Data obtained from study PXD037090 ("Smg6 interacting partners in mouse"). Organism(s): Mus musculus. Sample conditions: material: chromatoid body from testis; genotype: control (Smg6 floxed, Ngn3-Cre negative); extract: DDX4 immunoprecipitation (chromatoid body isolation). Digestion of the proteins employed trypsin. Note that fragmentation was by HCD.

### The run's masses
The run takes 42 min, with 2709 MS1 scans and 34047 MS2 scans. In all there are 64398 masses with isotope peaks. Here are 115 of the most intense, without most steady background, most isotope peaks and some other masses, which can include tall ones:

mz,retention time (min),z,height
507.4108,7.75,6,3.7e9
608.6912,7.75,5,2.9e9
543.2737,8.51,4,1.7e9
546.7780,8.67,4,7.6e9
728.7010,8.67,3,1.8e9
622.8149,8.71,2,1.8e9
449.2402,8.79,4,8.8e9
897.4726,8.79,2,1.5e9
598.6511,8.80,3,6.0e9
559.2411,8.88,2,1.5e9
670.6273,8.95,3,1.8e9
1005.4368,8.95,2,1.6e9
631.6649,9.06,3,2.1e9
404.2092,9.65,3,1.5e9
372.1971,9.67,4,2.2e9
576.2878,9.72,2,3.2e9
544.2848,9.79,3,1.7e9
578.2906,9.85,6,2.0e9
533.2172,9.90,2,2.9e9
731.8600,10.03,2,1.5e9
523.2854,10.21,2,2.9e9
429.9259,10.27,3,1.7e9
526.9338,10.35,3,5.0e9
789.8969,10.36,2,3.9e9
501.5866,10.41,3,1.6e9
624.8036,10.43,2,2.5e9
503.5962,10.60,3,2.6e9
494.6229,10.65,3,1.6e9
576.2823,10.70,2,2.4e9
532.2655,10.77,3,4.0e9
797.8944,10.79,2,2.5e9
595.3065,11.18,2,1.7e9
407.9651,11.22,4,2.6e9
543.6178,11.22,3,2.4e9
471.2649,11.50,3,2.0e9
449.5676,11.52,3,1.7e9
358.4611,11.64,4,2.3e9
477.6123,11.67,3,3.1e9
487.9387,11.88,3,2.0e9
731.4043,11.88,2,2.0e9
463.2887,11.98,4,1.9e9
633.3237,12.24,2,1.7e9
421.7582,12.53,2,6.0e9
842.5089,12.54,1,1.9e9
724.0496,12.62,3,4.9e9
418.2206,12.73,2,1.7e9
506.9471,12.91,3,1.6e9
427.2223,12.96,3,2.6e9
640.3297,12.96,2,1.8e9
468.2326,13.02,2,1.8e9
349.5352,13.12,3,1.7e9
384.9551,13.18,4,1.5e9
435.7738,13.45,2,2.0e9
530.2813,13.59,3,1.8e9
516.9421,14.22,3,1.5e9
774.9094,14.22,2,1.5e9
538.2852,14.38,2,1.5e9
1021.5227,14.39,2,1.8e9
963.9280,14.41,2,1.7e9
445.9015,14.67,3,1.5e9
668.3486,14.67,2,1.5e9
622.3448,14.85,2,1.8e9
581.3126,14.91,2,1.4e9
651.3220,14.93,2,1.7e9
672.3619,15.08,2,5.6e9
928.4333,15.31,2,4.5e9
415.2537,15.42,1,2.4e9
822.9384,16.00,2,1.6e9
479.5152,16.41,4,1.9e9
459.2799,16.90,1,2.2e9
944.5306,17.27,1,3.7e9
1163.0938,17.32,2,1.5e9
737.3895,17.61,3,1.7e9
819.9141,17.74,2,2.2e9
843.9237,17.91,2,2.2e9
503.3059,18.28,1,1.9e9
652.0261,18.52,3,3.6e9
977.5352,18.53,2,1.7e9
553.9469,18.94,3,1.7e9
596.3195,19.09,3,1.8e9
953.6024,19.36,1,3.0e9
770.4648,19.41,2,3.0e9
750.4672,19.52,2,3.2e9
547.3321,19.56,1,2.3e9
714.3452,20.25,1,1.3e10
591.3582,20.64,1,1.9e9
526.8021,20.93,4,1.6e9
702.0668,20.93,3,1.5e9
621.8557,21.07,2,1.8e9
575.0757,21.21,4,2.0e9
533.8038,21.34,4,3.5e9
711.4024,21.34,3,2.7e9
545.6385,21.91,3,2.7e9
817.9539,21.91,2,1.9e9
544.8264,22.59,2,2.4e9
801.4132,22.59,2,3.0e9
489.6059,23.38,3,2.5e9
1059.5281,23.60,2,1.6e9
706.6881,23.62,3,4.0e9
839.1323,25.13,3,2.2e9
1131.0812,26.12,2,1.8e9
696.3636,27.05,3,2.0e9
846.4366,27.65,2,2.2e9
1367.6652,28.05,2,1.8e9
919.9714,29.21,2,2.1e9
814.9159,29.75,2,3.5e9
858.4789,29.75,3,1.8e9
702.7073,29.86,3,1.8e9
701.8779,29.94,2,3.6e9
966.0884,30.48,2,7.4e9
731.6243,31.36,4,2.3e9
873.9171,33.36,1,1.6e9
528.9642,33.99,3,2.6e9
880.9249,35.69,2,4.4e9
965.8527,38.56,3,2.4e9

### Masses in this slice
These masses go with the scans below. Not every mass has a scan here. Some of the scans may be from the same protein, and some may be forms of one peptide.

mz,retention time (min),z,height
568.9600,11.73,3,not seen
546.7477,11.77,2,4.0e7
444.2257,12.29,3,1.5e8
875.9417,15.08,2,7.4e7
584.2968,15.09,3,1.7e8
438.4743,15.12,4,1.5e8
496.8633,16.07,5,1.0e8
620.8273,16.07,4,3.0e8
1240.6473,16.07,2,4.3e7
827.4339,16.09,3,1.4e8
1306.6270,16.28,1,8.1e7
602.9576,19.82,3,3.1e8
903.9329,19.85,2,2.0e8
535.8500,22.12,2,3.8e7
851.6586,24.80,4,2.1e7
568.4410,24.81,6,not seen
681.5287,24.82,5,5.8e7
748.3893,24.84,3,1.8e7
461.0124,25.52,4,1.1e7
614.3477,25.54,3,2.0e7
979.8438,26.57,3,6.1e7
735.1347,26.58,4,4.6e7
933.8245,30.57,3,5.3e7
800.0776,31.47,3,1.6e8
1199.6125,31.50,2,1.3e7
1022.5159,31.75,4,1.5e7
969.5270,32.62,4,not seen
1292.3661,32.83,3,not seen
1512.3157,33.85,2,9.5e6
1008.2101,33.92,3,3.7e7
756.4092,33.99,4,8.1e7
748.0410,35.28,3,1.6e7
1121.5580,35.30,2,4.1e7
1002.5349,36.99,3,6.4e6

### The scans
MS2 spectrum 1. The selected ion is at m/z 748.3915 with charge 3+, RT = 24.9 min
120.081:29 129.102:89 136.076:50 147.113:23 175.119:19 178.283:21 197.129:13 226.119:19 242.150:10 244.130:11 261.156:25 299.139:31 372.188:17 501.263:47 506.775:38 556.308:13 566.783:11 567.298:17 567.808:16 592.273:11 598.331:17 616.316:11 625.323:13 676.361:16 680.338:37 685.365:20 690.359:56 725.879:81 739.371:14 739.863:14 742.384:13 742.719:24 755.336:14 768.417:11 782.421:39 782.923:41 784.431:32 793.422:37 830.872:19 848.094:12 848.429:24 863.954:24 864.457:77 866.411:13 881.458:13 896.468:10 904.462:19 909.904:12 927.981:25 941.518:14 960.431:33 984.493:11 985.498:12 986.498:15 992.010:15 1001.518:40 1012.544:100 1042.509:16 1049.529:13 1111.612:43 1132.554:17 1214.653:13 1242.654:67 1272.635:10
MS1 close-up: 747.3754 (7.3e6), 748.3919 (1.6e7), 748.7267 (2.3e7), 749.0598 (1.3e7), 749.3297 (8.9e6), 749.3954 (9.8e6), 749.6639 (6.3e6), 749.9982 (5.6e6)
Rank 1: VIRNDSVLDVMHAIYQQNK (confidence 99%)
Source protein: Piwi-like protein 2 (Piwil2, Q8CDG1)
Peak identities: 129.102 is y1-H2O; 136.076 is imm(Y); 147.113 is y1; 244.130 is y2-NH3; 261.156 is y2; 372.188 is y3-NH3; 501.263 is y8^2+; 506.775 is b9^2+; 556.308 is b10^2+; 566.783 is y9^2+; 598.331 is b5; 616.316 is y10^2+; 680.338 is y5; 685.365 is b6; 690.359 is b12^2+; 725.879 is b13^2+; 742.384 is prec-H2O^3+; 742.719 is prec-NH3^3+; 782.421 is b14^2+; 782.923 is b14^2+ M+1; 784.431 is b7; 793.422 is y6; 863.954 is b15^2+; 864.457 is y7; 927.981 is b16^2+; 984.493 is y8-NH3; 985.498 is y8-NH3 M+1; 992.010 is b17^2+; 1001.518 is y8; 1012.544 is b9; 1111.612 is b10; 1132.554 is y9; 1214.653 is a11; 1242.654 is b11

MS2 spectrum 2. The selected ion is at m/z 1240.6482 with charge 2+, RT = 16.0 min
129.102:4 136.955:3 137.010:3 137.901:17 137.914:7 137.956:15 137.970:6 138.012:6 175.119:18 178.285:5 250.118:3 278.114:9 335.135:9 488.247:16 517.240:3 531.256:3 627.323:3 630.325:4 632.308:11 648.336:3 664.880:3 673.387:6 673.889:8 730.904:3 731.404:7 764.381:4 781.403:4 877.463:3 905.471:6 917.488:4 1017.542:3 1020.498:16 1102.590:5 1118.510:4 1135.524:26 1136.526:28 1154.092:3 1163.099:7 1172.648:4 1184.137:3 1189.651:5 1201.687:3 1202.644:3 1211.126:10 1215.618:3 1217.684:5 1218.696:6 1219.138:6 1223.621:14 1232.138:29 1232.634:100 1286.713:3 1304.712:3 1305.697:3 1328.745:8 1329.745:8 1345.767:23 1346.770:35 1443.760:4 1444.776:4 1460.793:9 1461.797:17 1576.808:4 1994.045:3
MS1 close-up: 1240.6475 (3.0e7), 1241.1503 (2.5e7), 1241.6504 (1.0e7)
Rank 1: NYGITVKEDDQPLLIHRPSER (confidence 99%)
Source protein: Piwi-like protein 2 (Piwil2, Q8CDG1)
Peak identities: 175.119 is y1; 250.118 is a2; 278.114 is b2; 335.135 is b3; 488.247 is y4; 531.256 is b5-H2O; 627.323 is y5-NH3; 630.325 is b6-H2O; 648.336 is b6; 664.880 is y11-NH3^2+; 673.387 is y11^2+; 673.889 is y11^2+ M+1; 730.904 is y12^2+; 764.381 is y6-NH3; 781.403 is y6; 877.463 is y7-NH3; 905.471 is b8; 1020.498 is b9; 1118.510 is b10-NH3; 1135.524 is b10; 1136.526 is b10 M+1; 1232.138 is prec-NH3^2+; 1328.745 is y11-NH3; 1329.745 is y11-NH3 M+1; 1345.767 is y11; 1346.770 is y11 M+1; 1443.760 is y12-NH3; 1444.776 is y12-NH3 M+1; 1460.793 is y12; 1461.797 is y12 M+1

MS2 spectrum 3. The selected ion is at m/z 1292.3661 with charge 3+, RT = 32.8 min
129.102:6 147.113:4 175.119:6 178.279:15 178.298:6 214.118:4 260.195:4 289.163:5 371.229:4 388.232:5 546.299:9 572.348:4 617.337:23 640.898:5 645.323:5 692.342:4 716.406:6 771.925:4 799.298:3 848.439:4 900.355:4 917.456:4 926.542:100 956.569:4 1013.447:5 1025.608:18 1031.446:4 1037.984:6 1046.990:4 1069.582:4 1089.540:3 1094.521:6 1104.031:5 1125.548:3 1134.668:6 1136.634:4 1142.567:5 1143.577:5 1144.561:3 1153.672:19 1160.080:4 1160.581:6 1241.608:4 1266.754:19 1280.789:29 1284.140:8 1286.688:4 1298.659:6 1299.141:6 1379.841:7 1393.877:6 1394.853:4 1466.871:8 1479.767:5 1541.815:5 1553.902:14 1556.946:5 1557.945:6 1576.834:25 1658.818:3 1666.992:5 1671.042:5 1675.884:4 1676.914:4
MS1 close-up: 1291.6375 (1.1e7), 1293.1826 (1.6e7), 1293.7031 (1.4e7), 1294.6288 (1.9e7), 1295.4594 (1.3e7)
Rank 1: FGMLKDHQSVTGNVTAFDGSILYLPVKLQQVVELK (confidence 90%)
Source protein: Piwi-like protein 2 (Piwil2, Q8CDG1)
Peak identities: 129.102 is y1-H2O; 147.113 is y1; 260.195 is y2; 289.163 is b5^2+; 371.229 is y3-H2O; 640.898 is y11^2+; 692.342 is b6; 917.456 is b17^2+; 956.569 is y8; 1037.984 is b20-H2O^2+; 1046.990 is b20^2+; 1094.521 is b21-H2O^2+; 1125.548 is b10-H2O; 1143.577 is b10; 1160.080 is b22^2+; 1160.581 is b22^2+ M+1; 1241.608 is b23^2+; 1280.789 is y11; 1286.688 is prec-NH3^3+; 1393.877 is y12; 1556.946 is y13; 1557.945 is y13 M+1
Probably mixed in: TSIEDQDELSSLLQVPLVAGTVNR, 2+, precursor 1292.68. Ions: 175.119 is y1; 388.232 is y3; 546.299 is y5; 617.337 is y6; 716.406 is y7; 926.542 is y9; 1025.608 is y10; 1031.446 is b9; 1153.672 is y11; 1266.754 is y12; 1379.841 is y13; 1466.871 is y14; 1553.902 is y15; 1658.818 is b15; 1666.992 is y16

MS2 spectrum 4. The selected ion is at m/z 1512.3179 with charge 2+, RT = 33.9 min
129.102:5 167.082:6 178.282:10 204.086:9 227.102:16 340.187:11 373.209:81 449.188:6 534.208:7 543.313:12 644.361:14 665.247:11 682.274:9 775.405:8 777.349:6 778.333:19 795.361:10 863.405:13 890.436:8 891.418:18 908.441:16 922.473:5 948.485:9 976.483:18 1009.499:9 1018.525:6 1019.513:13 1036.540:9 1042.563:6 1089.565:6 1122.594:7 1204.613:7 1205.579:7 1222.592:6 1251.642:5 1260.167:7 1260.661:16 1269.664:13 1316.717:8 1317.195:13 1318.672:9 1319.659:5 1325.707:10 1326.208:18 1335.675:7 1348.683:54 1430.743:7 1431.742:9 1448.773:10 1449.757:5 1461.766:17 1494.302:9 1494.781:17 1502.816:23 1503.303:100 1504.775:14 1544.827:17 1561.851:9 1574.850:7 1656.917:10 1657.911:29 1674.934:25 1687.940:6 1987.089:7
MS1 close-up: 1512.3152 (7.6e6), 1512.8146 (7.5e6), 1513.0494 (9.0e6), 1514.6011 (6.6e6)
Rank 1: QNNHGMLLKGEILLLPELSFMTGIPEK as its M+1 isotope (confidence 99%)
Source protein: Piwi-like protein 2 (Piwil2, Q8CDG1)
Peak identities: 129.102 is y1-H2O; 227.102 is internal PE; 340.187 is internal LPE; 373.209 is y3; 534.208 is b5-NH3; 543.313 is y5; 644.361 is y6; 665.247 is b6-NH3; 682.274 is b6; 775.405 is y7; 777.349 is b7-H2O; 778.333 is b7-NH3; 795.361 is b7; 890.436 is b8-H2O; 891.418 is b8-NH3; 908.441 is b8; 922.473 is y8; 1009.499 is y9; 1018.525 is b9-H2O; 1019.513 is b9-NH3; 1036.540 is b9; 1042.563 is b19-NH3^2+; 1122.594 is y10; 1205.579 is b11-NH3; 1222.592 is b11; 1251.642 is y11; 1260.167 is b23-H2O^2+; 1260.661 is b23-NH3^2+; 1316.717 is b24-H2O^2+; 1317.195 is b24-NH3^2+; 1318.672 is b12-NH3; 1325.707 is b24^2+; 1326.208 is b24^2+ M+1; 1335.675 is b12; 1348.683 is y12; 1430.743 is b13-H2O; 1431.742 is b13-NH3; 1448.773 is b13; 1461.766 is y13; 1502.816 is prec-H2O^2+; 1503.303 is prec-NH3^2+; 1544.827 is b14-NH3; 1561.851 is b14; 1574.850 is y14; 1656.917 is b15-H2O; 1657.911 is b15-NH3; 1674.934 is b15; 1687.940 is y15; 1987.089 is y18

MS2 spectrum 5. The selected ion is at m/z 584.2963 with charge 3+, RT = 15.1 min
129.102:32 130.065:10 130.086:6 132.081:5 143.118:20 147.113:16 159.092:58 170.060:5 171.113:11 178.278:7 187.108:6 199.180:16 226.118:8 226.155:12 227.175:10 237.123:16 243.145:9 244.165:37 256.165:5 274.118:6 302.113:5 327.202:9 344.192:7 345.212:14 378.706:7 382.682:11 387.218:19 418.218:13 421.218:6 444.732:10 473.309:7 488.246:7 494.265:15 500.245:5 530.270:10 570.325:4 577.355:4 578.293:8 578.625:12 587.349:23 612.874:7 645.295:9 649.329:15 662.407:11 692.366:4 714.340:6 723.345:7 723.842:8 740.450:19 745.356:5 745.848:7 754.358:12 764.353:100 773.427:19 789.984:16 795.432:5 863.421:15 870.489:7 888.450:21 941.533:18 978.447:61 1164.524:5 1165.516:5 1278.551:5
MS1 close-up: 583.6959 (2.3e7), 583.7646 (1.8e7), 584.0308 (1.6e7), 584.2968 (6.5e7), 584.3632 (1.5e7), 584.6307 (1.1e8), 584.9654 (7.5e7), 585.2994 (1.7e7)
Rank 1: TYRIDDVDWNKTPK (confidence 99%)
Source protein: Piwi-like protein 2 (Piwil2, Q8CDG1)
Peak identities: 129.102 is y1-H2O; 130.086 is y1-NH3; 147.113 is y1; 159.092 is imm(W); 226.155 is y2-H2O; 237.123 is a2; 243.145 is internal NK; 244.165 is y2; 274.118 is internal DW-CO; 302.113 is internal DW; 327.202 is y3-H2O; 344.192 is internal NKT; 345.212 is y3; 378.706 is y6-NH3^2+; 382.682 is b6^2+; 387.218 is y6^2+; 421.218 is b3; 444.732 is y7^2+; 473.309 is y4; 494.265 is y8^2+; 500.245 is internal RIDD; 530.270 is internal WNKT; 570.325 is y5-NH3; 578.293 is prec-H2O^3+; 578.625 is prec-NH3^3+; 587.349 is y5; 649.329 is b5; 745.356 is b12-H2O^2+; 745.848 is b12-NH3^2+; 754.358 is b12^2+; 764.353 is b6; 773.427 is y6; 863.421 is b7; 888.450 is y7; 978.447 is b8; 1164.524 is b9

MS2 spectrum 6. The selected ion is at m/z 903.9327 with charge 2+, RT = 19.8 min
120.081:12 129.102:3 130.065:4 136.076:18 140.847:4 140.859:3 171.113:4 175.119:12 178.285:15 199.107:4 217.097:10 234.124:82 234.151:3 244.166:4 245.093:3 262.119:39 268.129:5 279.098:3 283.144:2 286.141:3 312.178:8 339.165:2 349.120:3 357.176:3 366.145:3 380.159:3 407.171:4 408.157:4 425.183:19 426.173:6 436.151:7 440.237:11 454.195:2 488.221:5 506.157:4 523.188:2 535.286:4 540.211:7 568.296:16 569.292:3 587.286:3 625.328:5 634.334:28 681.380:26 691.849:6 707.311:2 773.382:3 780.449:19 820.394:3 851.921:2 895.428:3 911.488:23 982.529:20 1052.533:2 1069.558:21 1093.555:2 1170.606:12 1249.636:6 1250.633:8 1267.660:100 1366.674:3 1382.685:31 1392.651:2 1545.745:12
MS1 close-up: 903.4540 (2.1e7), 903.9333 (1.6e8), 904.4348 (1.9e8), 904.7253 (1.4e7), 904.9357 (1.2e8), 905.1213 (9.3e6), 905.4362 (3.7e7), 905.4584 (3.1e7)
Rank 1: NFYDPTSAMVLQQHR (confidence 99%)
Source protein: Piwi-like protein 2 (Piwil2, Q8CDG1)
Peak identities: 120.081 is imm(F); 136.076 is imm(Y); 171.113 is internal PT-CO; 175.119 is y1; 199.107 is internal PT; 234.124 is a2; 245.093 is b2-NH3; 262.119 is b2; 268.129 is internal PTS-H2O; 279.098 is internal YD; 286.141 is internal PTS; 312.178 is y2; 357.176 is internal PTSA; 407.171 is b3-H2O; 408.157 is b3-NH3; 425.183 is b3; 440.237 is y3; 488.221 is internal PTSAM; 523.188 is b4-NH3; 535.286 is y9^2+; 540.211 is b4; 568.296 is y4; 587.286 is internal PTSAMV; 625.328 is y11-H2O^2+; 634.334 is y11^2+; 681.380 is y5; 691.849 is y12^2+; 773.382 is y13^2+; 780.449 is y6; 895.428 is prec-NH3^2+; 911.488 is y7; 982.529 is y8; 1052.533 is y9-NH3; 1069.558 is y9; 1170.606 is y10; 1250.633 is y11-NH3; 1267.660 is y11; 1382.685 is y12; 1545.745 is y13

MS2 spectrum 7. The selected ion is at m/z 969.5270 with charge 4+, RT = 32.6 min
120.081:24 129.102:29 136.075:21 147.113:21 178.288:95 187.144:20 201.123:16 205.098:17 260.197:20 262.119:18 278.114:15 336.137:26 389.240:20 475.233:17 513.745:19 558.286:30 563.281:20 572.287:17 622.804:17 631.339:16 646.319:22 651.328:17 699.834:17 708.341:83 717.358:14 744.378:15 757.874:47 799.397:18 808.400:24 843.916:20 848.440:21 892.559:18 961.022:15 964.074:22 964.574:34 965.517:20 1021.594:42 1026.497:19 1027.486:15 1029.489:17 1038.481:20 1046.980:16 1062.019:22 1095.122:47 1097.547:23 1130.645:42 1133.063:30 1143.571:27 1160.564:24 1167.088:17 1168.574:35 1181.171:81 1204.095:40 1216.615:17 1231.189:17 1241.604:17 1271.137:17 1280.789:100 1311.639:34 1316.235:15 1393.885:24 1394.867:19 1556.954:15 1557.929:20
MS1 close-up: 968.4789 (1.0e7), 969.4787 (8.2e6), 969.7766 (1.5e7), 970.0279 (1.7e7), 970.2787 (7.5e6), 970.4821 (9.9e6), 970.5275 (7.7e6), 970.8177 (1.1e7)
The same neutral mass as scan 3, at another charge and at about the same time. Recurring here: scan 3's b10, b20^2+, b23^2+, y1, y2, y11, y12 and y13.
Rank 1: FGMLKDHQSVTGNVTAFDGSILYLPVKLQQVVELK (confidence 99%)
Source protein: Piwi-like protein 2 (Piwil2, Q8CDG1)
Peak identities: 120.081 is imm(F); 129.102 is y1-H2O; 136.075 is imm(Y); 147.113 is y1; 201.123 is internal VT; 205.098 is b2; 260.197 is y2; 336.137 is b3; 389.240 is y3; 513.745 is b9-H2O^2+; 563.281 is b10-H2O^2+; 572.287 is b10^2+; 622.804 is b11^2+; 651.328 is b12^2+; 699.834 is b13-NH3^2+; 708.341 is b13^2+; 757.874 is b14^2+; 799.397 is b15-H2O^2+; 808.400 is b15^2+; 843.916 is b16^2+; 964.074 is y17^2+; 964.574 is y17^2+ M+1; 1021.594 is y18^2+; 1026.497 is b9-H2O; 1027.486 is b9-NH3; 1038.481 is b20-NH3^2+; 1046.980 is b20^2+; 1095.122 is y19^2+; 1130.645 is y20^2+; 1143.571 is b10; 1181.171 is y21^2+; 1241.604 is b23^2+; 1280.789 is y11; 1316.235 is y24^2+; 1393.885 is y12; 1556.954 is y13

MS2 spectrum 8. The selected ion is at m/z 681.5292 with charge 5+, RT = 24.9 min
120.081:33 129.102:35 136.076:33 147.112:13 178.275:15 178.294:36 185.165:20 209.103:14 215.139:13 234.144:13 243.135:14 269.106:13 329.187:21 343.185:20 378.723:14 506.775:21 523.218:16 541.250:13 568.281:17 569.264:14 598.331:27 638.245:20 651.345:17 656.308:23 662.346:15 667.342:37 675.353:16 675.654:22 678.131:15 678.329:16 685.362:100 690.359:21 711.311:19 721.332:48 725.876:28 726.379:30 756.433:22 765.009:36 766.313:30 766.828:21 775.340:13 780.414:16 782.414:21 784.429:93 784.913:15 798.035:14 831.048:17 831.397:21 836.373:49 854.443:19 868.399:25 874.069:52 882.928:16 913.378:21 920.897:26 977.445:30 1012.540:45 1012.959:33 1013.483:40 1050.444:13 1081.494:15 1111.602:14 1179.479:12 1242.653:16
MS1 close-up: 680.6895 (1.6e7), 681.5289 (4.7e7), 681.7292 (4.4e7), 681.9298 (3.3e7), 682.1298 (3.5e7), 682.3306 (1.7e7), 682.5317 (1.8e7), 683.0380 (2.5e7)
Compared with scan 1, this peptide measures about 1160.46 Da heavier. Recurring here: that scan's b9, b9^2+, b10, b11, b12^2+, b13^2+, b14^2+ and y1. Shifted by that mass, divided by the ion's charge: that scan's y8^2+ to 1081.494 (y17^2+ here).
Rank 1: VIRNDSVLDVMHAIYQQNKEHFQDEC[Carbamidomethyl]SK (confidence 99%)
Source protein: Piwi-like protein 2 (Piwil2, Q8CDG1)
Peak identities: 120.081 is imm(F); 129.102 is y1-H2O; 136.076 is imm(Y); 147.112 is y1; 185.165 is a2; 209.103 is internal HA; 234.144 is y2; 269.106 is internal MH; 343.185 is b6^2+; 506.775 is b9^2+; 523.218 is y4; 598.331 is b5; 638.245 is y5; 667.342 is b6-H2O; 675.654 is y16^3+; 678.131 is prec-NH3^5+; 678.329 is prec-NH3^5+ M+1; 685.362 is b6; 690.359 is b12^2+; 711.311 is y11^2+; 721.332 is y17^3+; 725.876 is b13^2+; 726.379 is b13^2+ M+1; 756.433 is a7; 765.009 is y18^3+; 766.313 is y6; 766.828 is y12-NH3^2+; 775.340 is y12^2+; 782.414 is b14^2+; 784.429 is b7; 798.035 is y19^3+; 836.373 is y20^3+; 874.069 is y21^3+; 913.378 is y7; 920.897 is y14^2+; 977.445 is y15^2+; 1012.540 is b9; 1012.959 is y16^2+; 1050.444 is y8; 1081.494 is y17^2+; 1111.602 is b10; 1179.479 is y9; 1242.653 is b11

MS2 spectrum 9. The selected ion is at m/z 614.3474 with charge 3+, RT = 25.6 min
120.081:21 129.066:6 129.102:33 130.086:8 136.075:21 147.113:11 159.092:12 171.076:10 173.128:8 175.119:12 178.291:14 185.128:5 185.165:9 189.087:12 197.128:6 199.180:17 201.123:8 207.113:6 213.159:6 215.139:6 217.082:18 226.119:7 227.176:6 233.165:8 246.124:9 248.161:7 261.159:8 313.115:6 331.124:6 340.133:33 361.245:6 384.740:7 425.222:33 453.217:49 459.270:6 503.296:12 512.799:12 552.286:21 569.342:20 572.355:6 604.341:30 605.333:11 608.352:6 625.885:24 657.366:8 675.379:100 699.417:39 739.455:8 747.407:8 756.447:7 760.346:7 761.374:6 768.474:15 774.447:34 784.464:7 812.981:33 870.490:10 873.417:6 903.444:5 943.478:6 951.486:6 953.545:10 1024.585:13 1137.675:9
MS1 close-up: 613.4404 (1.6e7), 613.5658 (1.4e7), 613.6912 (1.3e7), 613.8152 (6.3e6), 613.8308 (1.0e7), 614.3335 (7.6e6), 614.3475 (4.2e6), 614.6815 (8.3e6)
Rank 1: TDGGLFLLADVSHKVIR (confidence 99%)
Source protein: Piwi-like protein 2 (Piwil2, Q8CDG1)
Peak identities: 120.081 is imm(F); 175.119 is y1; 189.087 is a2; 217.082 is b2; 313.115 is b4-H2O; 331.124 is b4; 512.799 is y9^2+; 569.342 is y10^2+; 608.352 is prec-H2O^3+; 625.885 is y11^2+; 699.417 is y12^2+; 739.455 is y6; 784.464 is y14^2+; 812.981 is y15^2+; 870.490 is y16^2+; 953.545 is y8; 1024.585 is y9; 1137.675 is y10

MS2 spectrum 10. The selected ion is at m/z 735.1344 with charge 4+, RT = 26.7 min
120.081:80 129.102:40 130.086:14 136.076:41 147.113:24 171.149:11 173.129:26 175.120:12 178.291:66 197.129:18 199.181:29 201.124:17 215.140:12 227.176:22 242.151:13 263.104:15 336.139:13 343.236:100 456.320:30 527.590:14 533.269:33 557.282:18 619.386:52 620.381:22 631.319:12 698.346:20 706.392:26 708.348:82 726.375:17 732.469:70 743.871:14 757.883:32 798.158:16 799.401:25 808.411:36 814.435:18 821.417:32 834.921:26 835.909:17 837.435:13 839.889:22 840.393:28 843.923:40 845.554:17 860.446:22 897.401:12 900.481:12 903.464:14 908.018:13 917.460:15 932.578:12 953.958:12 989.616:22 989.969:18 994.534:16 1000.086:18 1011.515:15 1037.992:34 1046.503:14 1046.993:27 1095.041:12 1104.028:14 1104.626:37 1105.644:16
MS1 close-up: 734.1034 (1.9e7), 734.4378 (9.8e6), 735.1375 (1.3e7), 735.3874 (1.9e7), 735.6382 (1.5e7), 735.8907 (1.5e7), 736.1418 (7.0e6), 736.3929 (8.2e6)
Against scan 3, the neutral mass is about 937.57 Da lighter. The peaks in common include scan 3's b17^2+, b20^2+ and y1. Shifted by that mass: scan 3's y12 to 456.320 (y4 here), y13 to 619.386 (y5 here).
Rank 1: FGMLKDHQSVTGNVTAFDGSILYLPVK (confidence 99%)
Source protein: Piwi-like protein 2 (Piwil2, Q8CDG1)
Peak identities: 120.081 is imm(F); 129.102 is y1-H2O; 130.086 is y1-NH3; 136.076 is imm(Y); 147.113 is y1; 173.129 is internal VT-CO; 197.129 is internal PV; 199.181 is internal IL-CO; 201.124 is internal VT; 227.176 is internal IL; 263.104 is internal FD; 336.139 is b3; 343.236 is y3; 456.320 is y4; 619.386 is y5; 698.346 is b20^3+; 708.348 is b13^2+; 732.469 is y6; 757.883 is b14^2+; 799.401 is b15-H2O^2+; 808.411 is b15^2+; 834.921 is b16-H2O^2+; 843.923 is b16^2+; 845.554 is y7; 917.460 is b17^2+; 932.578 is y8; 989.616 is y9; 1037.992 is b20-H2O^2+; 1046.993 is b20^2+; 1095.041 is b21-NH3^2+; 1104.626 is y10

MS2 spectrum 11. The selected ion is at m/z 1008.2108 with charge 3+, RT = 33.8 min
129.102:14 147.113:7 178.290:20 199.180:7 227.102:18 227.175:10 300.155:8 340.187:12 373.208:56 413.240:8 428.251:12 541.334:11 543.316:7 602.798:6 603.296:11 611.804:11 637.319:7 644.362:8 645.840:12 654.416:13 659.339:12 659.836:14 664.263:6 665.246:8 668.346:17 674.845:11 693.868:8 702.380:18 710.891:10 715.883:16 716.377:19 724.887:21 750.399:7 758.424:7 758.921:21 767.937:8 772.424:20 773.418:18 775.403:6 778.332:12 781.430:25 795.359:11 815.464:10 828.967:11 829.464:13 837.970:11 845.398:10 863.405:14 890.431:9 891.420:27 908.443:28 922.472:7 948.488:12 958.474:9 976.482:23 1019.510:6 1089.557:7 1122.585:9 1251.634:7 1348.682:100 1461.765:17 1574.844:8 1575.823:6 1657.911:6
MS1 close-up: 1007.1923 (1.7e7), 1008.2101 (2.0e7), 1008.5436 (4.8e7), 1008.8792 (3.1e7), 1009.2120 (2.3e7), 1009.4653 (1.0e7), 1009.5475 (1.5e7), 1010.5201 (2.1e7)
Rank 1: QNNHGMLLKGEILLLPELSFMTGIPEK (confidence 99%)
Source protein: Piwi-like protein 2 (Piwil2, Q8CDG1)
Peak identities: 129.102 is y1-H2O; 147.113 is y1; 199.180 is internal LL-CO; 227.102 is internal PE; 227.175 is internal LL; 300.155 is internal GEI; 340.187 is internal LPE; 373.208 is y3; 413.240 is internal GEIL; 428.251 is internal LKGE; 543.316 is y5; 602.798 is b11-H2O^2+; 603.296 is b11-NH3^2+; 611.804 is b11^2+; 644.362 is y6; 659.339 is b12-H2O^2+; 659.836 is b12-NH3^2+; 664.263 is b6-H2O; 665.246 is b6-NH3; 668.346 is b12^2+; 674.845 is y12^2+; 715.883 is b13-H2O^2+; 716.377 is b13-NH3^2+; 724.887 is b13^2+; 772.424 is b14-H2O^2+; 775.403 is y7; 778.332 is b7-NH3; 781.430 is b14^2+; 795.359 is b7; 828.967 is b15-H2O^2+; 829.464 is b15-NH3^2+; 837.970 is b15^2+; 890.431 is b8-H2O; 891.420 is b8-NH3; 908.443 is b8; 922.472 is y8; 1019.510 is b9-NH3; 1122.585 is y10; 1251.634 is y11; 1348.682 is y12; 1461.765 is y13; 1574.844 is y14; 1657.911 is b15-NH3

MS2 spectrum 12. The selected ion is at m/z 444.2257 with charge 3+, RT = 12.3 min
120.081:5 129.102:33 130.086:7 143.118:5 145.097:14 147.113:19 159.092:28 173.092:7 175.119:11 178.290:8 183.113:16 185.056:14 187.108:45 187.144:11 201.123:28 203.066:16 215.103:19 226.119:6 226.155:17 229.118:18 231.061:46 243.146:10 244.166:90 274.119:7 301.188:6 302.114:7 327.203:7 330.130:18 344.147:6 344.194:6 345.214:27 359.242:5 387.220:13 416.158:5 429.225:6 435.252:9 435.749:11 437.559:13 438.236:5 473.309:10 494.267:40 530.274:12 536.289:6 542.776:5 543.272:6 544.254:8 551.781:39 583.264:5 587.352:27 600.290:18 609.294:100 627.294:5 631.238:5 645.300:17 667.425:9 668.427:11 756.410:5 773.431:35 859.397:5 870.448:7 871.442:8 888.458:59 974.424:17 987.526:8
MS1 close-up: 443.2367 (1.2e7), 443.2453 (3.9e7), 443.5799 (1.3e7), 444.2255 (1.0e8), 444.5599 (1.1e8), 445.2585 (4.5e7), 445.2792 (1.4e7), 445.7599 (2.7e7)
Compared with scan 5, this peptide measures about 420.21 Da lighter. Recurring here: that scan's y2, y3, y4, y5, y6, y6^2+, y7 and y8^2+. Moved by the same mass, divided by the ion's charge: that scan's b5 to 229.118 (b2 here), b6 to 344.147 (b3 here), b12^2+ to 544.254 (b9^2+ here).
Rank 1: IDDVDWNKTPK (confidence 99%)
Source protein: Piwi-like protein 2 (Piwil2, Q8CDG1)
Peak identities: 129.102 is y1-H2O; 130.086 is y1-NH3; 147.113 is y1; 159.092 is imm(W); 187.108 is internal DV-CO; 201.123 is a2; 203.066 is internal DD-CO; 215.103 is internal DV; 226.155 is y2-H2O; 229.118 is b2; 231.061 is internal DD; 243.146 is internal NK; 244.166 is y2; 274.119 is internal DW-CO; 302.114 is internal DW; 327.203 is y3-H2O; 330.130 is internal DDV; 344.147 is b3; 344.194 is internal NKT; 345.214 is y3; 387.220 is y6^2+; 416.158 is internal DWN; 429.225 is internal WNK; 473.309 is y4; 494.267 is y8^2+; 530.274 is internal WNKT; 542.776 is y9-H2O^2+; 543.272 is y9-NH3^2+; 544.254 is b9^2+; 551.781 is y9^2+; 587.352 is y5; 600.290 is y10-H2O^2+; 609.294 is y10^2+; 756.410 is y6-NH3; 773.431 is y6; 870.448 is y7-H2O; 888.458 is y7; 987.526 is y8

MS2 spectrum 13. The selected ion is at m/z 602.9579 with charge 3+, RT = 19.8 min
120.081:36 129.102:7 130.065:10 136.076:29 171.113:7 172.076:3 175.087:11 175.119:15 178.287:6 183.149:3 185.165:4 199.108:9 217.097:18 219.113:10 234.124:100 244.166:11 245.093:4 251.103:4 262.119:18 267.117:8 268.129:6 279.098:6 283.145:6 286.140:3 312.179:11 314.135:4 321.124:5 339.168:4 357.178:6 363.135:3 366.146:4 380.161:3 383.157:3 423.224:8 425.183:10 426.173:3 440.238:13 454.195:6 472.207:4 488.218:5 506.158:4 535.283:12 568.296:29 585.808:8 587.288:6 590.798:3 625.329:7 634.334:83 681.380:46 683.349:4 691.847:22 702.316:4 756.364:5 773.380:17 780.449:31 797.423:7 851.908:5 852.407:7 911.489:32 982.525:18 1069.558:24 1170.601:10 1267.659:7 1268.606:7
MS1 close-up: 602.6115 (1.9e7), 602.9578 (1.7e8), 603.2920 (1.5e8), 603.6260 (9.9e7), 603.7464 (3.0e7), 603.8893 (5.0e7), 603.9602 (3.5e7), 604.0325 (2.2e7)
Same neutral mass as scan 6, in a different charge state and at about the same time. Shared peaks include that scan's y8, y9, y9^2+, y10, y11, y11^2+, y12^2+ and y13^2+.
Rank 1: NFYDPTSAMVLQQHR (confidence 99%)
Source protein: Piwi-like protein 2 (Piwil2, Q8CDG1)
Peak identities: 120.081 is imm(F); 136.076 is imm(Y); 171.113 is internal PT-CO; 175.119 is y1; 199.108 is internal PT; 234.124 is a2; 245.093 is b2-NH3; 251.103 is internal YD-CO; 262.119 is b2; 268.129 is internal PTS-H2O; 279.098 is internal YD; 286.140 is internal PTS; 312.179 is y2; 314.135 is internal DPT; 357.178 is internal PTSA; 425.183 is b3; 440.238 is y3; 488.218 is internal PTSAM; 535.283 is y9^2+; 568.296 is y4; 585.808 is y10^2+; 587.288 is internal PTSAMV; 625.329 is y11-H2O^2+; 634.334 is y11^2+; 681.380 is y5; 691.847 is y12^2+; 773.380 is y13^2+; 780.449 is y6; 911.489 is y7; 982.525 is y8; 1069.558 is y9; 1170.601 is y10; 1267.659 is y11

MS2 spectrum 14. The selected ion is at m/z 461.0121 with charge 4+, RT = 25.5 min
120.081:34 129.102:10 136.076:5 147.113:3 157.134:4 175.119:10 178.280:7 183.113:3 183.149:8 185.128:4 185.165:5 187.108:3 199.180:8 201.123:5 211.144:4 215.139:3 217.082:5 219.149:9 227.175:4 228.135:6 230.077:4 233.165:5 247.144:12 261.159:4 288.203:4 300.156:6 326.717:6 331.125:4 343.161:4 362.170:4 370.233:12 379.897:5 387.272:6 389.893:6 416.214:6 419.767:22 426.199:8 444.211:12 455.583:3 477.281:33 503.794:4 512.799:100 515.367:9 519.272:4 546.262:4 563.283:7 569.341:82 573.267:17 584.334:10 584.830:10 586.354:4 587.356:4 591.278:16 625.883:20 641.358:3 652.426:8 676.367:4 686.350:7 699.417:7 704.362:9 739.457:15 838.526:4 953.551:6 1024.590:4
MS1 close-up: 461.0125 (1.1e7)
The same neutral mass as scan 9, in a different charge state and at about the same time. Recurring here: scan 9's y1, y6, y8, y9, y9^2+, y10^2+, y11^2+ and y12^2+.
Rank 1: TDGGLFLLADVSHKVIR (confidence 99%)
Source protein: Piwi-like protein 2 (Piwil2, Q8CDG1)
Peak identities: 120.081 is imm(F); 157.134 is internal LA-CO; 175.119 is y1; 185.128 is internal LA; 187.108 is internal VS; 199.180 is internal LL-CO; 217.082 is b2; 227.175 is internal LL; 228.135 is internal GGL; 230.077 is internal DGG; 233.165 is internal LF-CO; 261.159 is internal LF; 288.203 is y2; 300.156 is internal LAD; 326.717 is y5^2+; 331.125 is b4; 343.161 is internal DGGL; 370.233 is y6^2+; 379.897 is y10^3+; 387.272 is y3; 416.214 is a5; 419.767 is y7^2+; 426.199 is b5-H2O; 444.211 is b5; 477.281 is y8^2+; 503.794 is y9-H2O^2+; 512.799 is y9^2+; 515.367 is y4; 563.283 is a6; 569.341 is y10^2+; 573.267 is b6-H2O; 591.278 is b6; 625.883 is y11^2+; 652.426 is y5; 676.367 is a7; 686.350 is b7-H2O; 699.417 is y12^2+; 704.362 is b7; 739.457 is y6; 838.526 is y7; 953.551 is y8; 1024.590 is y9

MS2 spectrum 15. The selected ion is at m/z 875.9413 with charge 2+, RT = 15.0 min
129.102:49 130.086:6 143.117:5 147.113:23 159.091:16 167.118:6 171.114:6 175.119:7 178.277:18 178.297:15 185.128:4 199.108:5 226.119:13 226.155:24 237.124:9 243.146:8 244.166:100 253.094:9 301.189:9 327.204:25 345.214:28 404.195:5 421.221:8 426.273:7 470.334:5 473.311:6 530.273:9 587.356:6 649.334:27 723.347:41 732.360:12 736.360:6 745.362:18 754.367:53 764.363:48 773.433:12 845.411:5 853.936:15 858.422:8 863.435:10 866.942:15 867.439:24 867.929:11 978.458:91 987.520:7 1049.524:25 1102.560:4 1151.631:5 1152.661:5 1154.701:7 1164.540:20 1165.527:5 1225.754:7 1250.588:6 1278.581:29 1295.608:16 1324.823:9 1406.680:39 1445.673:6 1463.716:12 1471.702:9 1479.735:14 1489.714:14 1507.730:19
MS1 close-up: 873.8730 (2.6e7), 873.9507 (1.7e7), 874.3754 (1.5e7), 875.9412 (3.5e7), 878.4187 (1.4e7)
Same neutral mass as scan 5, in a different charge state and at about the same time. Shared peaks include scan 5's b9, b12^2+, y1, y2, y3, y4, y5 and y6.
Rank 1: TYRIDDVDWNKTPK (confidence 99%)
Source protein: Piwi-like protein 2 (Piwil2, Q8CDG1)
Peak identities: 129.102 is y1-H2O; 130.086 is y1-NH3; 147.113 is y1; 159.091 is imm(W); 171.114 is internal TP-CO; 199.108 is internal TP; 226.155 is y2-H2O; 237.124 is a2; 243.146 is internal NK; 244.166 is y2; 327.204 is y3-H2O; 345.214 is y3; 404.195 is b3-NH3; 421.221 is b3; 473.311 is y4; 530.273 is internal WNKT; 587.356 is y5; 649.334 is b5; 745.362 is b12-H2O^2+; 754.367 is b12^2+; 764.363 is b6; 773.433 is y6; 863.435 is b7; 866.942 is prec-H2O^2+; 867.439 is prec-NH3^2+; 978.458 is b8; 1102.560 is y9; 1164.540 is b9; 1250.588 is a10; 1278.581 is b10; 1406.680 is b11; 1479.735 is a12; 1489.714 is b12-H2O; 1507.730 is b12

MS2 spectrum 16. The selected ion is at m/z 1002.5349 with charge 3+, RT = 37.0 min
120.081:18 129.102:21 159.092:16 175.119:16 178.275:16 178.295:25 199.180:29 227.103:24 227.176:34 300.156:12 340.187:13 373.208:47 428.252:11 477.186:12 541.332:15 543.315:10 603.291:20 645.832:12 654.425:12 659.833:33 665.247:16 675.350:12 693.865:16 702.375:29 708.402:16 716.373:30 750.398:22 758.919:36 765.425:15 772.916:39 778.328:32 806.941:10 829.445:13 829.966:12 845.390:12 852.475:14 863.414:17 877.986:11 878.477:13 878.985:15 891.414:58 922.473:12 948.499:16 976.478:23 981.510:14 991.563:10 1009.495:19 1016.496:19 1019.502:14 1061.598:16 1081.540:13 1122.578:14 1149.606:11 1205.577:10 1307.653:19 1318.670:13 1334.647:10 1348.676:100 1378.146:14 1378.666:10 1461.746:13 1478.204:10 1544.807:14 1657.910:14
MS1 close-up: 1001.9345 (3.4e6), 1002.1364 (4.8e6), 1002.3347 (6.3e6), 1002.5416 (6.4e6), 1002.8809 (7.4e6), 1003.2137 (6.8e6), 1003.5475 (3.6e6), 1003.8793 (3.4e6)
Against scan 11, this peptide measures about 17.03 Da lighter. Shared peaks include that scan's y3, y5, y8, y10, y12 and y13. Shifted by that mass, divided by the ion's charge: scan 11's b7 to 778.328, b8 to 891.414, b11^2+ to 603.291, b12^2+ to 659.833, b13^2+ to 716.373.
Rank 1: [Gln->pyro-Glu]-QNNHGMLLKGEILLLPELSFMTGIPEK (confidence 99%)
Source protein: Piwi-like protein 2 (Piwil2, Q8CDG1)
Peak identities: 120.081 is imm(F); 129.102 is y1-H2O; 199.180 is internal LL-CO; 227.103 is internal PE; 227.176 is internal LL; 300.156 is internal GEI; 340.187 is internal LPE; 373.208 is y3; 428.252 is internal LKGE; 477.186 is b4; 543.315 is y5; 603.291 is b11^2+; 659.833 is b12^2+; 665.247 is b6; 716.373 is b13^2+; 772.916 is b14^2+; 778.328 is b7; 829.445 is b15^2+; 863.414 is a8; 877.986 is b16^2+; 891.414 is b8; 922.473 is y8; 1009.495 is y9; 1019.502 is b9; 1122.578 is y10; 1205.577 is b11; 1318.670 is b12; 1348.676 is y12; 1461.746 is y13; 1544.807 is b14; 1657.910 is b15

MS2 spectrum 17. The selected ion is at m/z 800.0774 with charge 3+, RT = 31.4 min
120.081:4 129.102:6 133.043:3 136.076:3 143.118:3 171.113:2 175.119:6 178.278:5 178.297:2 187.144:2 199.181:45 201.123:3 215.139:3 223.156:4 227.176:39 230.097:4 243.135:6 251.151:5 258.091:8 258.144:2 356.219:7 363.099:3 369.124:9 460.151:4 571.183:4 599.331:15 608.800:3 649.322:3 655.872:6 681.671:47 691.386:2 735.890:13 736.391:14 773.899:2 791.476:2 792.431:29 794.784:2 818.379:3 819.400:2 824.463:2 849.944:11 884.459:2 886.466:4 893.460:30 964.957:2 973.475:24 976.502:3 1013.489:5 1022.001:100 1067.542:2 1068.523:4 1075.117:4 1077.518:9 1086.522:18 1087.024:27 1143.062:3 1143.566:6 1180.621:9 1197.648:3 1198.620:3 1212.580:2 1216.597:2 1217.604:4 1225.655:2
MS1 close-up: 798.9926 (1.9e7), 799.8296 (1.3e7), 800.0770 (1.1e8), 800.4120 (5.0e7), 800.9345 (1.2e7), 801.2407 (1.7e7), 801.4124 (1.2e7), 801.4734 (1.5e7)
Rank 1: ILEPC[Carbamidomethyl]SDLC[Carbamidomethyl]IPFYNVVFRR (confidence 90%)
Source protein: Piwi-like protein 2 (Piwil2, Q8CDG1)
Peak identities: 120.081 is imm(F); 133.043 is imm(C(cam)); 136.076 is imm(Y); 175.119 is y1; 199.181 is a2; 215.139 is internal LE-CO; 227.176 is b2; 230.097 is internal PC[Carbamidomethyl]-CO; 243.135 is internal LE; 258.091 is internal PC[Carbamidomethyl]; 356.219 is b3; 363.099 is internal C[Carbamidomethyl]SD; 460.151 is internal PC[Carbamidomethyl]SD; 599.331 is y9^2+; 655.872 is y10^2+; 681.671 is y16^3+; 735.890 is y11^2+; 736.391 is y11^2+ M+1; 792.431 is y12^2+; 849.944 is y13^2+; 884.459 is y14-H2O^2+; 893.460 is y14^2+; 964.957 is y15-NH3^2+; 973.475 is y15^2+; 1013.489 is y16-NH3^2+; 1022.001 is y16^2+; 1077.518 is y17-H2O^2+; 1086.522 is y17^2+; 1087.024 is y17^2+ M+1; 1143.062 is y18^2+; 1143.566 is y18^2+ M+1; 1180.621 is y9-NH3; 1197.648 is y9

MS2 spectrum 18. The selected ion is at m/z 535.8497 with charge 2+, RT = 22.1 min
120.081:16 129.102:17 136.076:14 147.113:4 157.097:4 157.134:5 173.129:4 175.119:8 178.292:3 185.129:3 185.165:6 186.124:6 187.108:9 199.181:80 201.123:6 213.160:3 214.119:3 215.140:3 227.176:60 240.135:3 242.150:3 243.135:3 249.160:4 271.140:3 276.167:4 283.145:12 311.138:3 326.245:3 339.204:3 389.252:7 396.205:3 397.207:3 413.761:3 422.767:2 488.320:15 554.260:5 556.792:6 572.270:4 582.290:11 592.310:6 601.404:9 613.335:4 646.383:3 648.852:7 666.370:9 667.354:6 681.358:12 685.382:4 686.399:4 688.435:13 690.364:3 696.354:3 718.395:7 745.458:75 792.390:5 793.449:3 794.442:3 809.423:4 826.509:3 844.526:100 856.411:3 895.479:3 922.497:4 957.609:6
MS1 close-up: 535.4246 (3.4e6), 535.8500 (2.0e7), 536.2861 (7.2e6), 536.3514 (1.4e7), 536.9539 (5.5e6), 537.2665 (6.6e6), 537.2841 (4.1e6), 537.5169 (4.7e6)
Rank 1: LLVGSIVITR (confidence 99%)
Source protein: Piwi-like protein 2 (Piwil2, Q8CDG1)
Peak identities: 129.102 is internal VG-CO; 157.097 is internal VG; 173.129 is internal SI-CO; 175.119 is y1; 185.165 is internal LV-CO; 199.181 is a2; 201.123 is internal SI; 213.160 is internal LV; 215.140 is internal IT; 227.176 is b2; 276.167 is y2; 326.245 is b3; 389.252 is y3; 413.761 is y8-H2O^2+; 422.767 is y8^2+; 488.320 is y4; 601.404 is y5; 688.435 is y6; 745.458 is y7; 826.509 is y8-H2O; 844.526 is y8; 957.609 is y9

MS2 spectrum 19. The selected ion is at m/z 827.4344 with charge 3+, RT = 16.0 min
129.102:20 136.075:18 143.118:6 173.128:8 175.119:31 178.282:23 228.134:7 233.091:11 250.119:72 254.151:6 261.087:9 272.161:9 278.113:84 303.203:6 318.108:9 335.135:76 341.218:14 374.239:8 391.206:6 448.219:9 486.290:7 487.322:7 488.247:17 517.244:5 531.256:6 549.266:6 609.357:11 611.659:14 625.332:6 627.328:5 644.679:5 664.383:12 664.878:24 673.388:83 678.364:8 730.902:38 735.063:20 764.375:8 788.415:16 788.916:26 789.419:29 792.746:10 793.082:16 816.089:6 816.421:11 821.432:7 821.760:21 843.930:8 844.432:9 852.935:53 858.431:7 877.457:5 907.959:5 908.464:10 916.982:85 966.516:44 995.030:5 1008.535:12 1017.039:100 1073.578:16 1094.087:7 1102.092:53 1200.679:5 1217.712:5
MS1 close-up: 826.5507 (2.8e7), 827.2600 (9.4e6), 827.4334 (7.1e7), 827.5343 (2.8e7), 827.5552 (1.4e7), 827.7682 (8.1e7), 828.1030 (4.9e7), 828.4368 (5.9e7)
The same neutral mass as scan 2, at another charge and at about the same time. Recurring here: that scan's b2, b3, y1, y4, y11^2+ and y12^2+.
Rank 1: NYGITVKEDDQPLLIHRPSER (confidence 99%)
Source protein: Piwi-like protein 2 (Piwil2, Q8CDG1)
Peak identities: 136.075 is imm(Y); 175.119 is y1; 250.119 is a2; 254.151 is internal GIT-H2O; 261.087 is b2-NH3; 272.161 is internal GIT; 278.113 is b2; 318.108 is b3-NH3; 335.135 is b3; 391.206 is y6^2+; 448.219 is b4; 488.247 is y4; 531.256 is b5-H2O; 549.266 is b5; 609.357 is y10^2+; 664.383 is y11-H2O^2+; 664.878 is y11-NH3^2+; 673.388 is y11^2+; 730.902 is y12^2+; 735.063 is y19^3+; 764.375 is y6-NH3; 788.415 is y13^2+; 788.916 is y13^2+ M+1; 789.419 is y20^3+; 821.432 is prec-H2O^3+; 821.760 is prec-NH3^3+; 843.930 is y14-H2O^2+; 844.432 is y14-H2O^2+ M+1; 852.935 is y14^2+; 877.457 is y7-NH3; 908.464 is y15-NH3^2+; 916.982 is y15^2+; 966.516 is y16^2+; 1008.535 is y17-NH3^2+; 1017.039 is y17^2+; 1073.578 is y18^2+; 1102.092 is y19^2+; 1200.679 is y10-NH3; 1217.712 is y10

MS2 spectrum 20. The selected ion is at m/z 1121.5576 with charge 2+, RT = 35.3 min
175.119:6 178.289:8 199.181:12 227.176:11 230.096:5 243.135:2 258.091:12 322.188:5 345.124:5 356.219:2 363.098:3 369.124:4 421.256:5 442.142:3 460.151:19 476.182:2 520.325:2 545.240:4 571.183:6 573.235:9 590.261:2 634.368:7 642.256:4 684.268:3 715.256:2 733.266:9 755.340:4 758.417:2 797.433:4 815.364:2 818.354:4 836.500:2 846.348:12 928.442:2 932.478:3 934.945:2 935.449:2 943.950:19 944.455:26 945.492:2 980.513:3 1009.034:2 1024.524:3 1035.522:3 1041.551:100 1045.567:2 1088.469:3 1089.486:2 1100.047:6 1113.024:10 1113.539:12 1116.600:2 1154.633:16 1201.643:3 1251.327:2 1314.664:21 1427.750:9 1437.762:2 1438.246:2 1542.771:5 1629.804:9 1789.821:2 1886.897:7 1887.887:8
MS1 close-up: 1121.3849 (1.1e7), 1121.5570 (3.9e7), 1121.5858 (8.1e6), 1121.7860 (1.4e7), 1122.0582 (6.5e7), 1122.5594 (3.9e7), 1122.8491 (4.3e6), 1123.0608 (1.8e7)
Against scan 17, this peptide measures about 156.11 Da lighter. The peaks in common include that scan's b2, b3 and y1. Shifted by that mass, divided by the ion's charge: scan 17's y9 to 1041.551 (y8 here), y16^2+ to 943.950 (y15^2+ here).
Rank 1: ILEPC[Carbamidomethyl]SDLC[Carbamidomethyl]IPFYNVVFR (confidence 99%)
Source protein: Piwi-like protein 2 (Piwil2, Q8CDG1)
Peak identities: 175.119 is y1; 199.181 is a2; 227.176 is b2; 230.096 is internal PC[Carbamidomethyl]-CO; 243.135 is internal LE; 258.091 is internal PC[Carbamidomethyl]; 322.188 is y2; 345.124 is internal PC[Carbamidomethyl]S; 356.219 is b3; 363.098 is internal C[Carbamidomethyl]SD; 421.256 is y3; 460.151 is internal PC[Carbamidomethyl]SD; 476.182 is internal C[Carbamidomethyl]SDL; 520.325 is y4; 573.235 is internal PC[Carbamidomethyl]SDL; 634.368 is y5; 733.266 is internal PC[Carbamidomethyl]SDLC[Carbamidomethyl]; 797.433 is y6; 815.364 is b7; 928.442 is b8; 934.945 is y15-H2O^2+; 935.449 is y15-NH3^2+; 943.950 is y15^2+; 944.455 is y15^2+ M+1; 1024.524 is y8-NH3; 1041.551 is y8; 1088.469 is b9; 1154.633 is y9; 1314.664 is y10; 1427.750 is y11; 1542.771 is y12; 1629.804 is y13; 1789.821 is y14; 1886.897 is y15; 1887.887 is y15 M+1

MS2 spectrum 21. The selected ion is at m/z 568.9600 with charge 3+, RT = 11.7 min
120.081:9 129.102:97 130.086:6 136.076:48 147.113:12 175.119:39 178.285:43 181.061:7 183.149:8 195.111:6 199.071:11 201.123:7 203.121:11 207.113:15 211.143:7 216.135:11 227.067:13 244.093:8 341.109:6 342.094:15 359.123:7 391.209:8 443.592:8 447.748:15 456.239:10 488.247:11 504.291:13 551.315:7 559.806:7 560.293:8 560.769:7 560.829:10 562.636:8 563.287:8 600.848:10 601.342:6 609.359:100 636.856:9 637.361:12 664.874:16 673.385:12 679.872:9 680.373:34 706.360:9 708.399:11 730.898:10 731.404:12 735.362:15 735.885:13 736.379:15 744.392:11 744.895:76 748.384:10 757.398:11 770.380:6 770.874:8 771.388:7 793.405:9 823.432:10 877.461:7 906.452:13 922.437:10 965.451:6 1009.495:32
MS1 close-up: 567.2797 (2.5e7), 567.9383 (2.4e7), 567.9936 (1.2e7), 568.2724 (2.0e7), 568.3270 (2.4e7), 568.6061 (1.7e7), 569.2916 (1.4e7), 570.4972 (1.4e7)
Compared with scan 19, the neutral mass is about 775.42 Da lighter. Shared peaks include that scan's y1, y4, y6^2+, y10^2+, y11^2+ and y12^2+.
Rank 1: EDDQPLLIHRPSER (confidence 99%)
Source protein: Piwi-like protein 2 (Piwil2, Q8CDG1)
Peak identities: 175.119 is y1; 227.067 is b2-H2O; 342.094 is b3-H2O; 391.209 is y6^2+; 447.748 is y7^2+; 488.247 is y4; 504.291 is y8^2+; 560.829 is y9^2+; 563.287 is prec-NH3^3+; 600.848 is y10-NH3^2+; 609.359 is y10^2+; 664.874 is y11-NH3^2+; 673.385 is y11^2+; 730.898 is y12^2+; 731.404 is y12^2+ M+1; 877.461 is y7-NH3; 906.452 is b8-H2O

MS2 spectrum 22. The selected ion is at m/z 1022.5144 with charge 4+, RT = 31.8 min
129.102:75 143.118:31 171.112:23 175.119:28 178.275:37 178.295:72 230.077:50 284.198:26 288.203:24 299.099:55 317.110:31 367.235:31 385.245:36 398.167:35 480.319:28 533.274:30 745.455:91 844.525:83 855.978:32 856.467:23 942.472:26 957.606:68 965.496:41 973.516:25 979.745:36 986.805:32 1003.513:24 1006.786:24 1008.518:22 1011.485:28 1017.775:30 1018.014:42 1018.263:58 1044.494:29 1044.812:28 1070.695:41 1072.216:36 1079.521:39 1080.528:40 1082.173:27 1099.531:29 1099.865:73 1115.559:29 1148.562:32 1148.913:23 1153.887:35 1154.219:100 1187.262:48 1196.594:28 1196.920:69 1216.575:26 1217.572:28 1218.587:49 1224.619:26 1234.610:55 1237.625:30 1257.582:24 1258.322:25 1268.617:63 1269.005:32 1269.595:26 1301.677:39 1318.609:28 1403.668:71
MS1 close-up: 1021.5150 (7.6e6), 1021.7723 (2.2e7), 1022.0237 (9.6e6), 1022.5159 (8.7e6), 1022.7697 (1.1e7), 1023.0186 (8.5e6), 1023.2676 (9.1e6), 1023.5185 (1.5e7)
Relative to scan 18, the neutral mass is about 3016.34 Da heavier. Shared peaks include that scan's y1, y7, y8 and y9.
Rank 1: NDSVLDVMHAIYQQNKEHFQDEC[Carbamidomethyl]SKLLVGSIVITR (confidence 90%)
Source protein: Piwi-like protein 2 (Piwil2, Q8CDG1)
Peak identities: 175.119 is y1; 230.077 is b2; 299.099 is b3-H2O; 317.110 is b3; 398.167 is b4-H2O; 533.274 is internal IYQQ; 745.455 is y7; 844.525 is y8; 957.606 is y9; 1018.014 is prec-H2O^4+; 1018.263 is prec-NH3^4+; 1070.695 is y10; 1115.559 is y28^3+; 1224.619 is y31^3+

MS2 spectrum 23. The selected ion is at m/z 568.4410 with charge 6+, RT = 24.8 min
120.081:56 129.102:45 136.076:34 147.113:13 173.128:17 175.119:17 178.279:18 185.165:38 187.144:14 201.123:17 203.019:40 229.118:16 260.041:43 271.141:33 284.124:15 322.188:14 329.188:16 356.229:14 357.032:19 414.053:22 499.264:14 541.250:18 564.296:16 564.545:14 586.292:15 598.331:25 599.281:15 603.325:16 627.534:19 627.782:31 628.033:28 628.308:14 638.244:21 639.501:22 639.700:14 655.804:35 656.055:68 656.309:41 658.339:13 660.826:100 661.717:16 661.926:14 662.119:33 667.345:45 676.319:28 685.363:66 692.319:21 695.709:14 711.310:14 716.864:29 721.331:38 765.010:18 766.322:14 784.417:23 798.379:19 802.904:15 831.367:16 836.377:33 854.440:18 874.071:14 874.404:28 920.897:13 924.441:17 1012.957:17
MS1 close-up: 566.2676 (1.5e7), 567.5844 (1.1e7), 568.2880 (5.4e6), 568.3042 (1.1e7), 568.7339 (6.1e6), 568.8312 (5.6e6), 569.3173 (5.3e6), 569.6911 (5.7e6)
Rank 1: VIRNDSVLDVMHAIYQQNKEHFQDEC[Carbamidomethyl]SK as its M+2 isotope (confidence 85%) or something else (confidence 15%)
Source protein: Piwi-like protein 2 (Piwil2, Q8CDG1)
Peak identities: 120.081 is imm(F); 129.102 is y1-H2O; 136.076 is imm(Y); 147.113 is y1; 185.165 is a2; 322.188 is internal HAI; 499.264 is internal IRND; 598.331 is b5; 638.244 is y5; 667.345 is b6-H2O; 685.363 is b6; 711.310 is y11^2+; 716.864 is b13-H2O^2+; 721.331 is y17^3+; 765.010 is y18^3+; 836.377 is y20^3+; 874.071 is y21^3+; 874.404 is y21^3+ M+1; 920.897 is y14^2+; 1012.957 is y16^2+

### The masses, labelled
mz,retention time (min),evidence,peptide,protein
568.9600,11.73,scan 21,EDDQPLLIHRPSER,Piwil2
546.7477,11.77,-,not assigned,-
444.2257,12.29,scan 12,IDDVDWNKTPK,Piwil2
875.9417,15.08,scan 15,TYRIDDVDWNKTPK,Piwil2
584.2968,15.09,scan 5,TYRIDDVDWNKTPK,Piwil2
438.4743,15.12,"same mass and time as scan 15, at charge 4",TYRIDDVDWNKTPK,Piwil2
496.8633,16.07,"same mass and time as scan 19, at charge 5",NYGITVKEDDQPLLIHRPSER,Piwil2
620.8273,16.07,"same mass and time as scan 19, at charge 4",NYGITVKEDDQPLLIHRPSER,Piwil2
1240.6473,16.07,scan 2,NYGITVKEDDQPLLIHRPSER,Piwil2
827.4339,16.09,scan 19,NYGITVKEDDQPLLIHRPSER,Piwil2
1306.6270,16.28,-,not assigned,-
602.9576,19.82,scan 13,NFYDPTSAMVLQQHR,Piwil2
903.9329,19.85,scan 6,NFYDPTSAMVLQQHR,Piwil2
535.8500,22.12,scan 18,LLVGSIVITR,Piwil2
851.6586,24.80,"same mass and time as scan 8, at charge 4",VIRNDSVLDVMHAIYQQNKEHFQDEC[Carbamidomethyl]SK,Piwil2
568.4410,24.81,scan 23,VIRNDSVLDVMHAIYQQNKEHFQDEC[Carbamidomethyl]SK as its M+2 isotope,Piwil2
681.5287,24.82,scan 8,VIRNDSVLDVMHAIYQQNKEHFQDEC[Carbamidomethyl]SK,Piwil2
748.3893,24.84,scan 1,VIRNDSVLDVMHAIYQQNK,Piwil2
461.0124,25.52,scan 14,TDGGLFLLADVSHKVIR,Piwil2
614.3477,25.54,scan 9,TDGGLFLLADVSHKVIR,Piwil2
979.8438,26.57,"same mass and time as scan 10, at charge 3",FGMLKDHQSVTGNVTAFDGSILYLPVK,Piwil2
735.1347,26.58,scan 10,FGMLKDHQSVTGNVTAFDGSILYLPVK,Piwil2
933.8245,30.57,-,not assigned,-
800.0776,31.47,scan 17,ILEPC[Carbamidomethyl]SDLC[Carbamidomethyl]IPFYNVVFRR,Piwil2
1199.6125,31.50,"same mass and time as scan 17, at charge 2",ILEPC[Carbamidomethyl]SDLC[Carbamidomethyl]IPFYNVVFRR,Piwil2
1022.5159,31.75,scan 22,NDSVLDVMHAIYQQNKEHFQDEC[Carbamidomethyl]SKLLVGSIVITR,Piwil2
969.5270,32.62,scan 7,FGMLKDHQSVTGNVTAFDGSILYLPVKLQQVVELK,Piwil2
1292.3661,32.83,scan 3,FGMLKDHQSVTGNVTAFDGSILYLPVKLQQVVELK,Piwil2
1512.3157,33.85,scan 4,QNNHGMLLKGEILLLPELSFMTGIPEK as its M+1 isotope,Piwil2
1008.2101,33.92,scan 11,QNNHGMLLKGEILLLPELSFMTGIPEK,Piwil2
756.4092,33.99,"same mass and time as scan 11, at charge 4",QNNHGMLLKGEILLLPELSFMTGIPEK,Piwil2
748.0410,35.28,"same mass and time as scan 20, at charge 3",ILEPC[Carbamidomethyl]SDLC[Carbamidomethyl]IPFYNVVFR,Piwil2
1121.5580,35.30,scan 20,ILEPC[Carbamidomethyl]SDLC[Carbamidomethyl]IPFYNVVFR,Piwil2
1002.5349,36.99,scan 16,[Gln->pyro-Glu]-QNNHGMLLKGEILLLPELSFMTGIPEK,Piwil2

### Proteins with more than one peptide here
- Scans 1, 2, 3, 4, 5, 6, 7, 8, 9, 10, 11, 12, 13, 14, 15, 16, 17, 18, 19, 20, 21, 22 and 23: 15 peptides of Piwi-like protein 2 (Piwil2, Q8CDG1). These scans cover residues 256-290, 309-327, 340-354, 368-419, 424-437 and 457-504 of its 971 residues.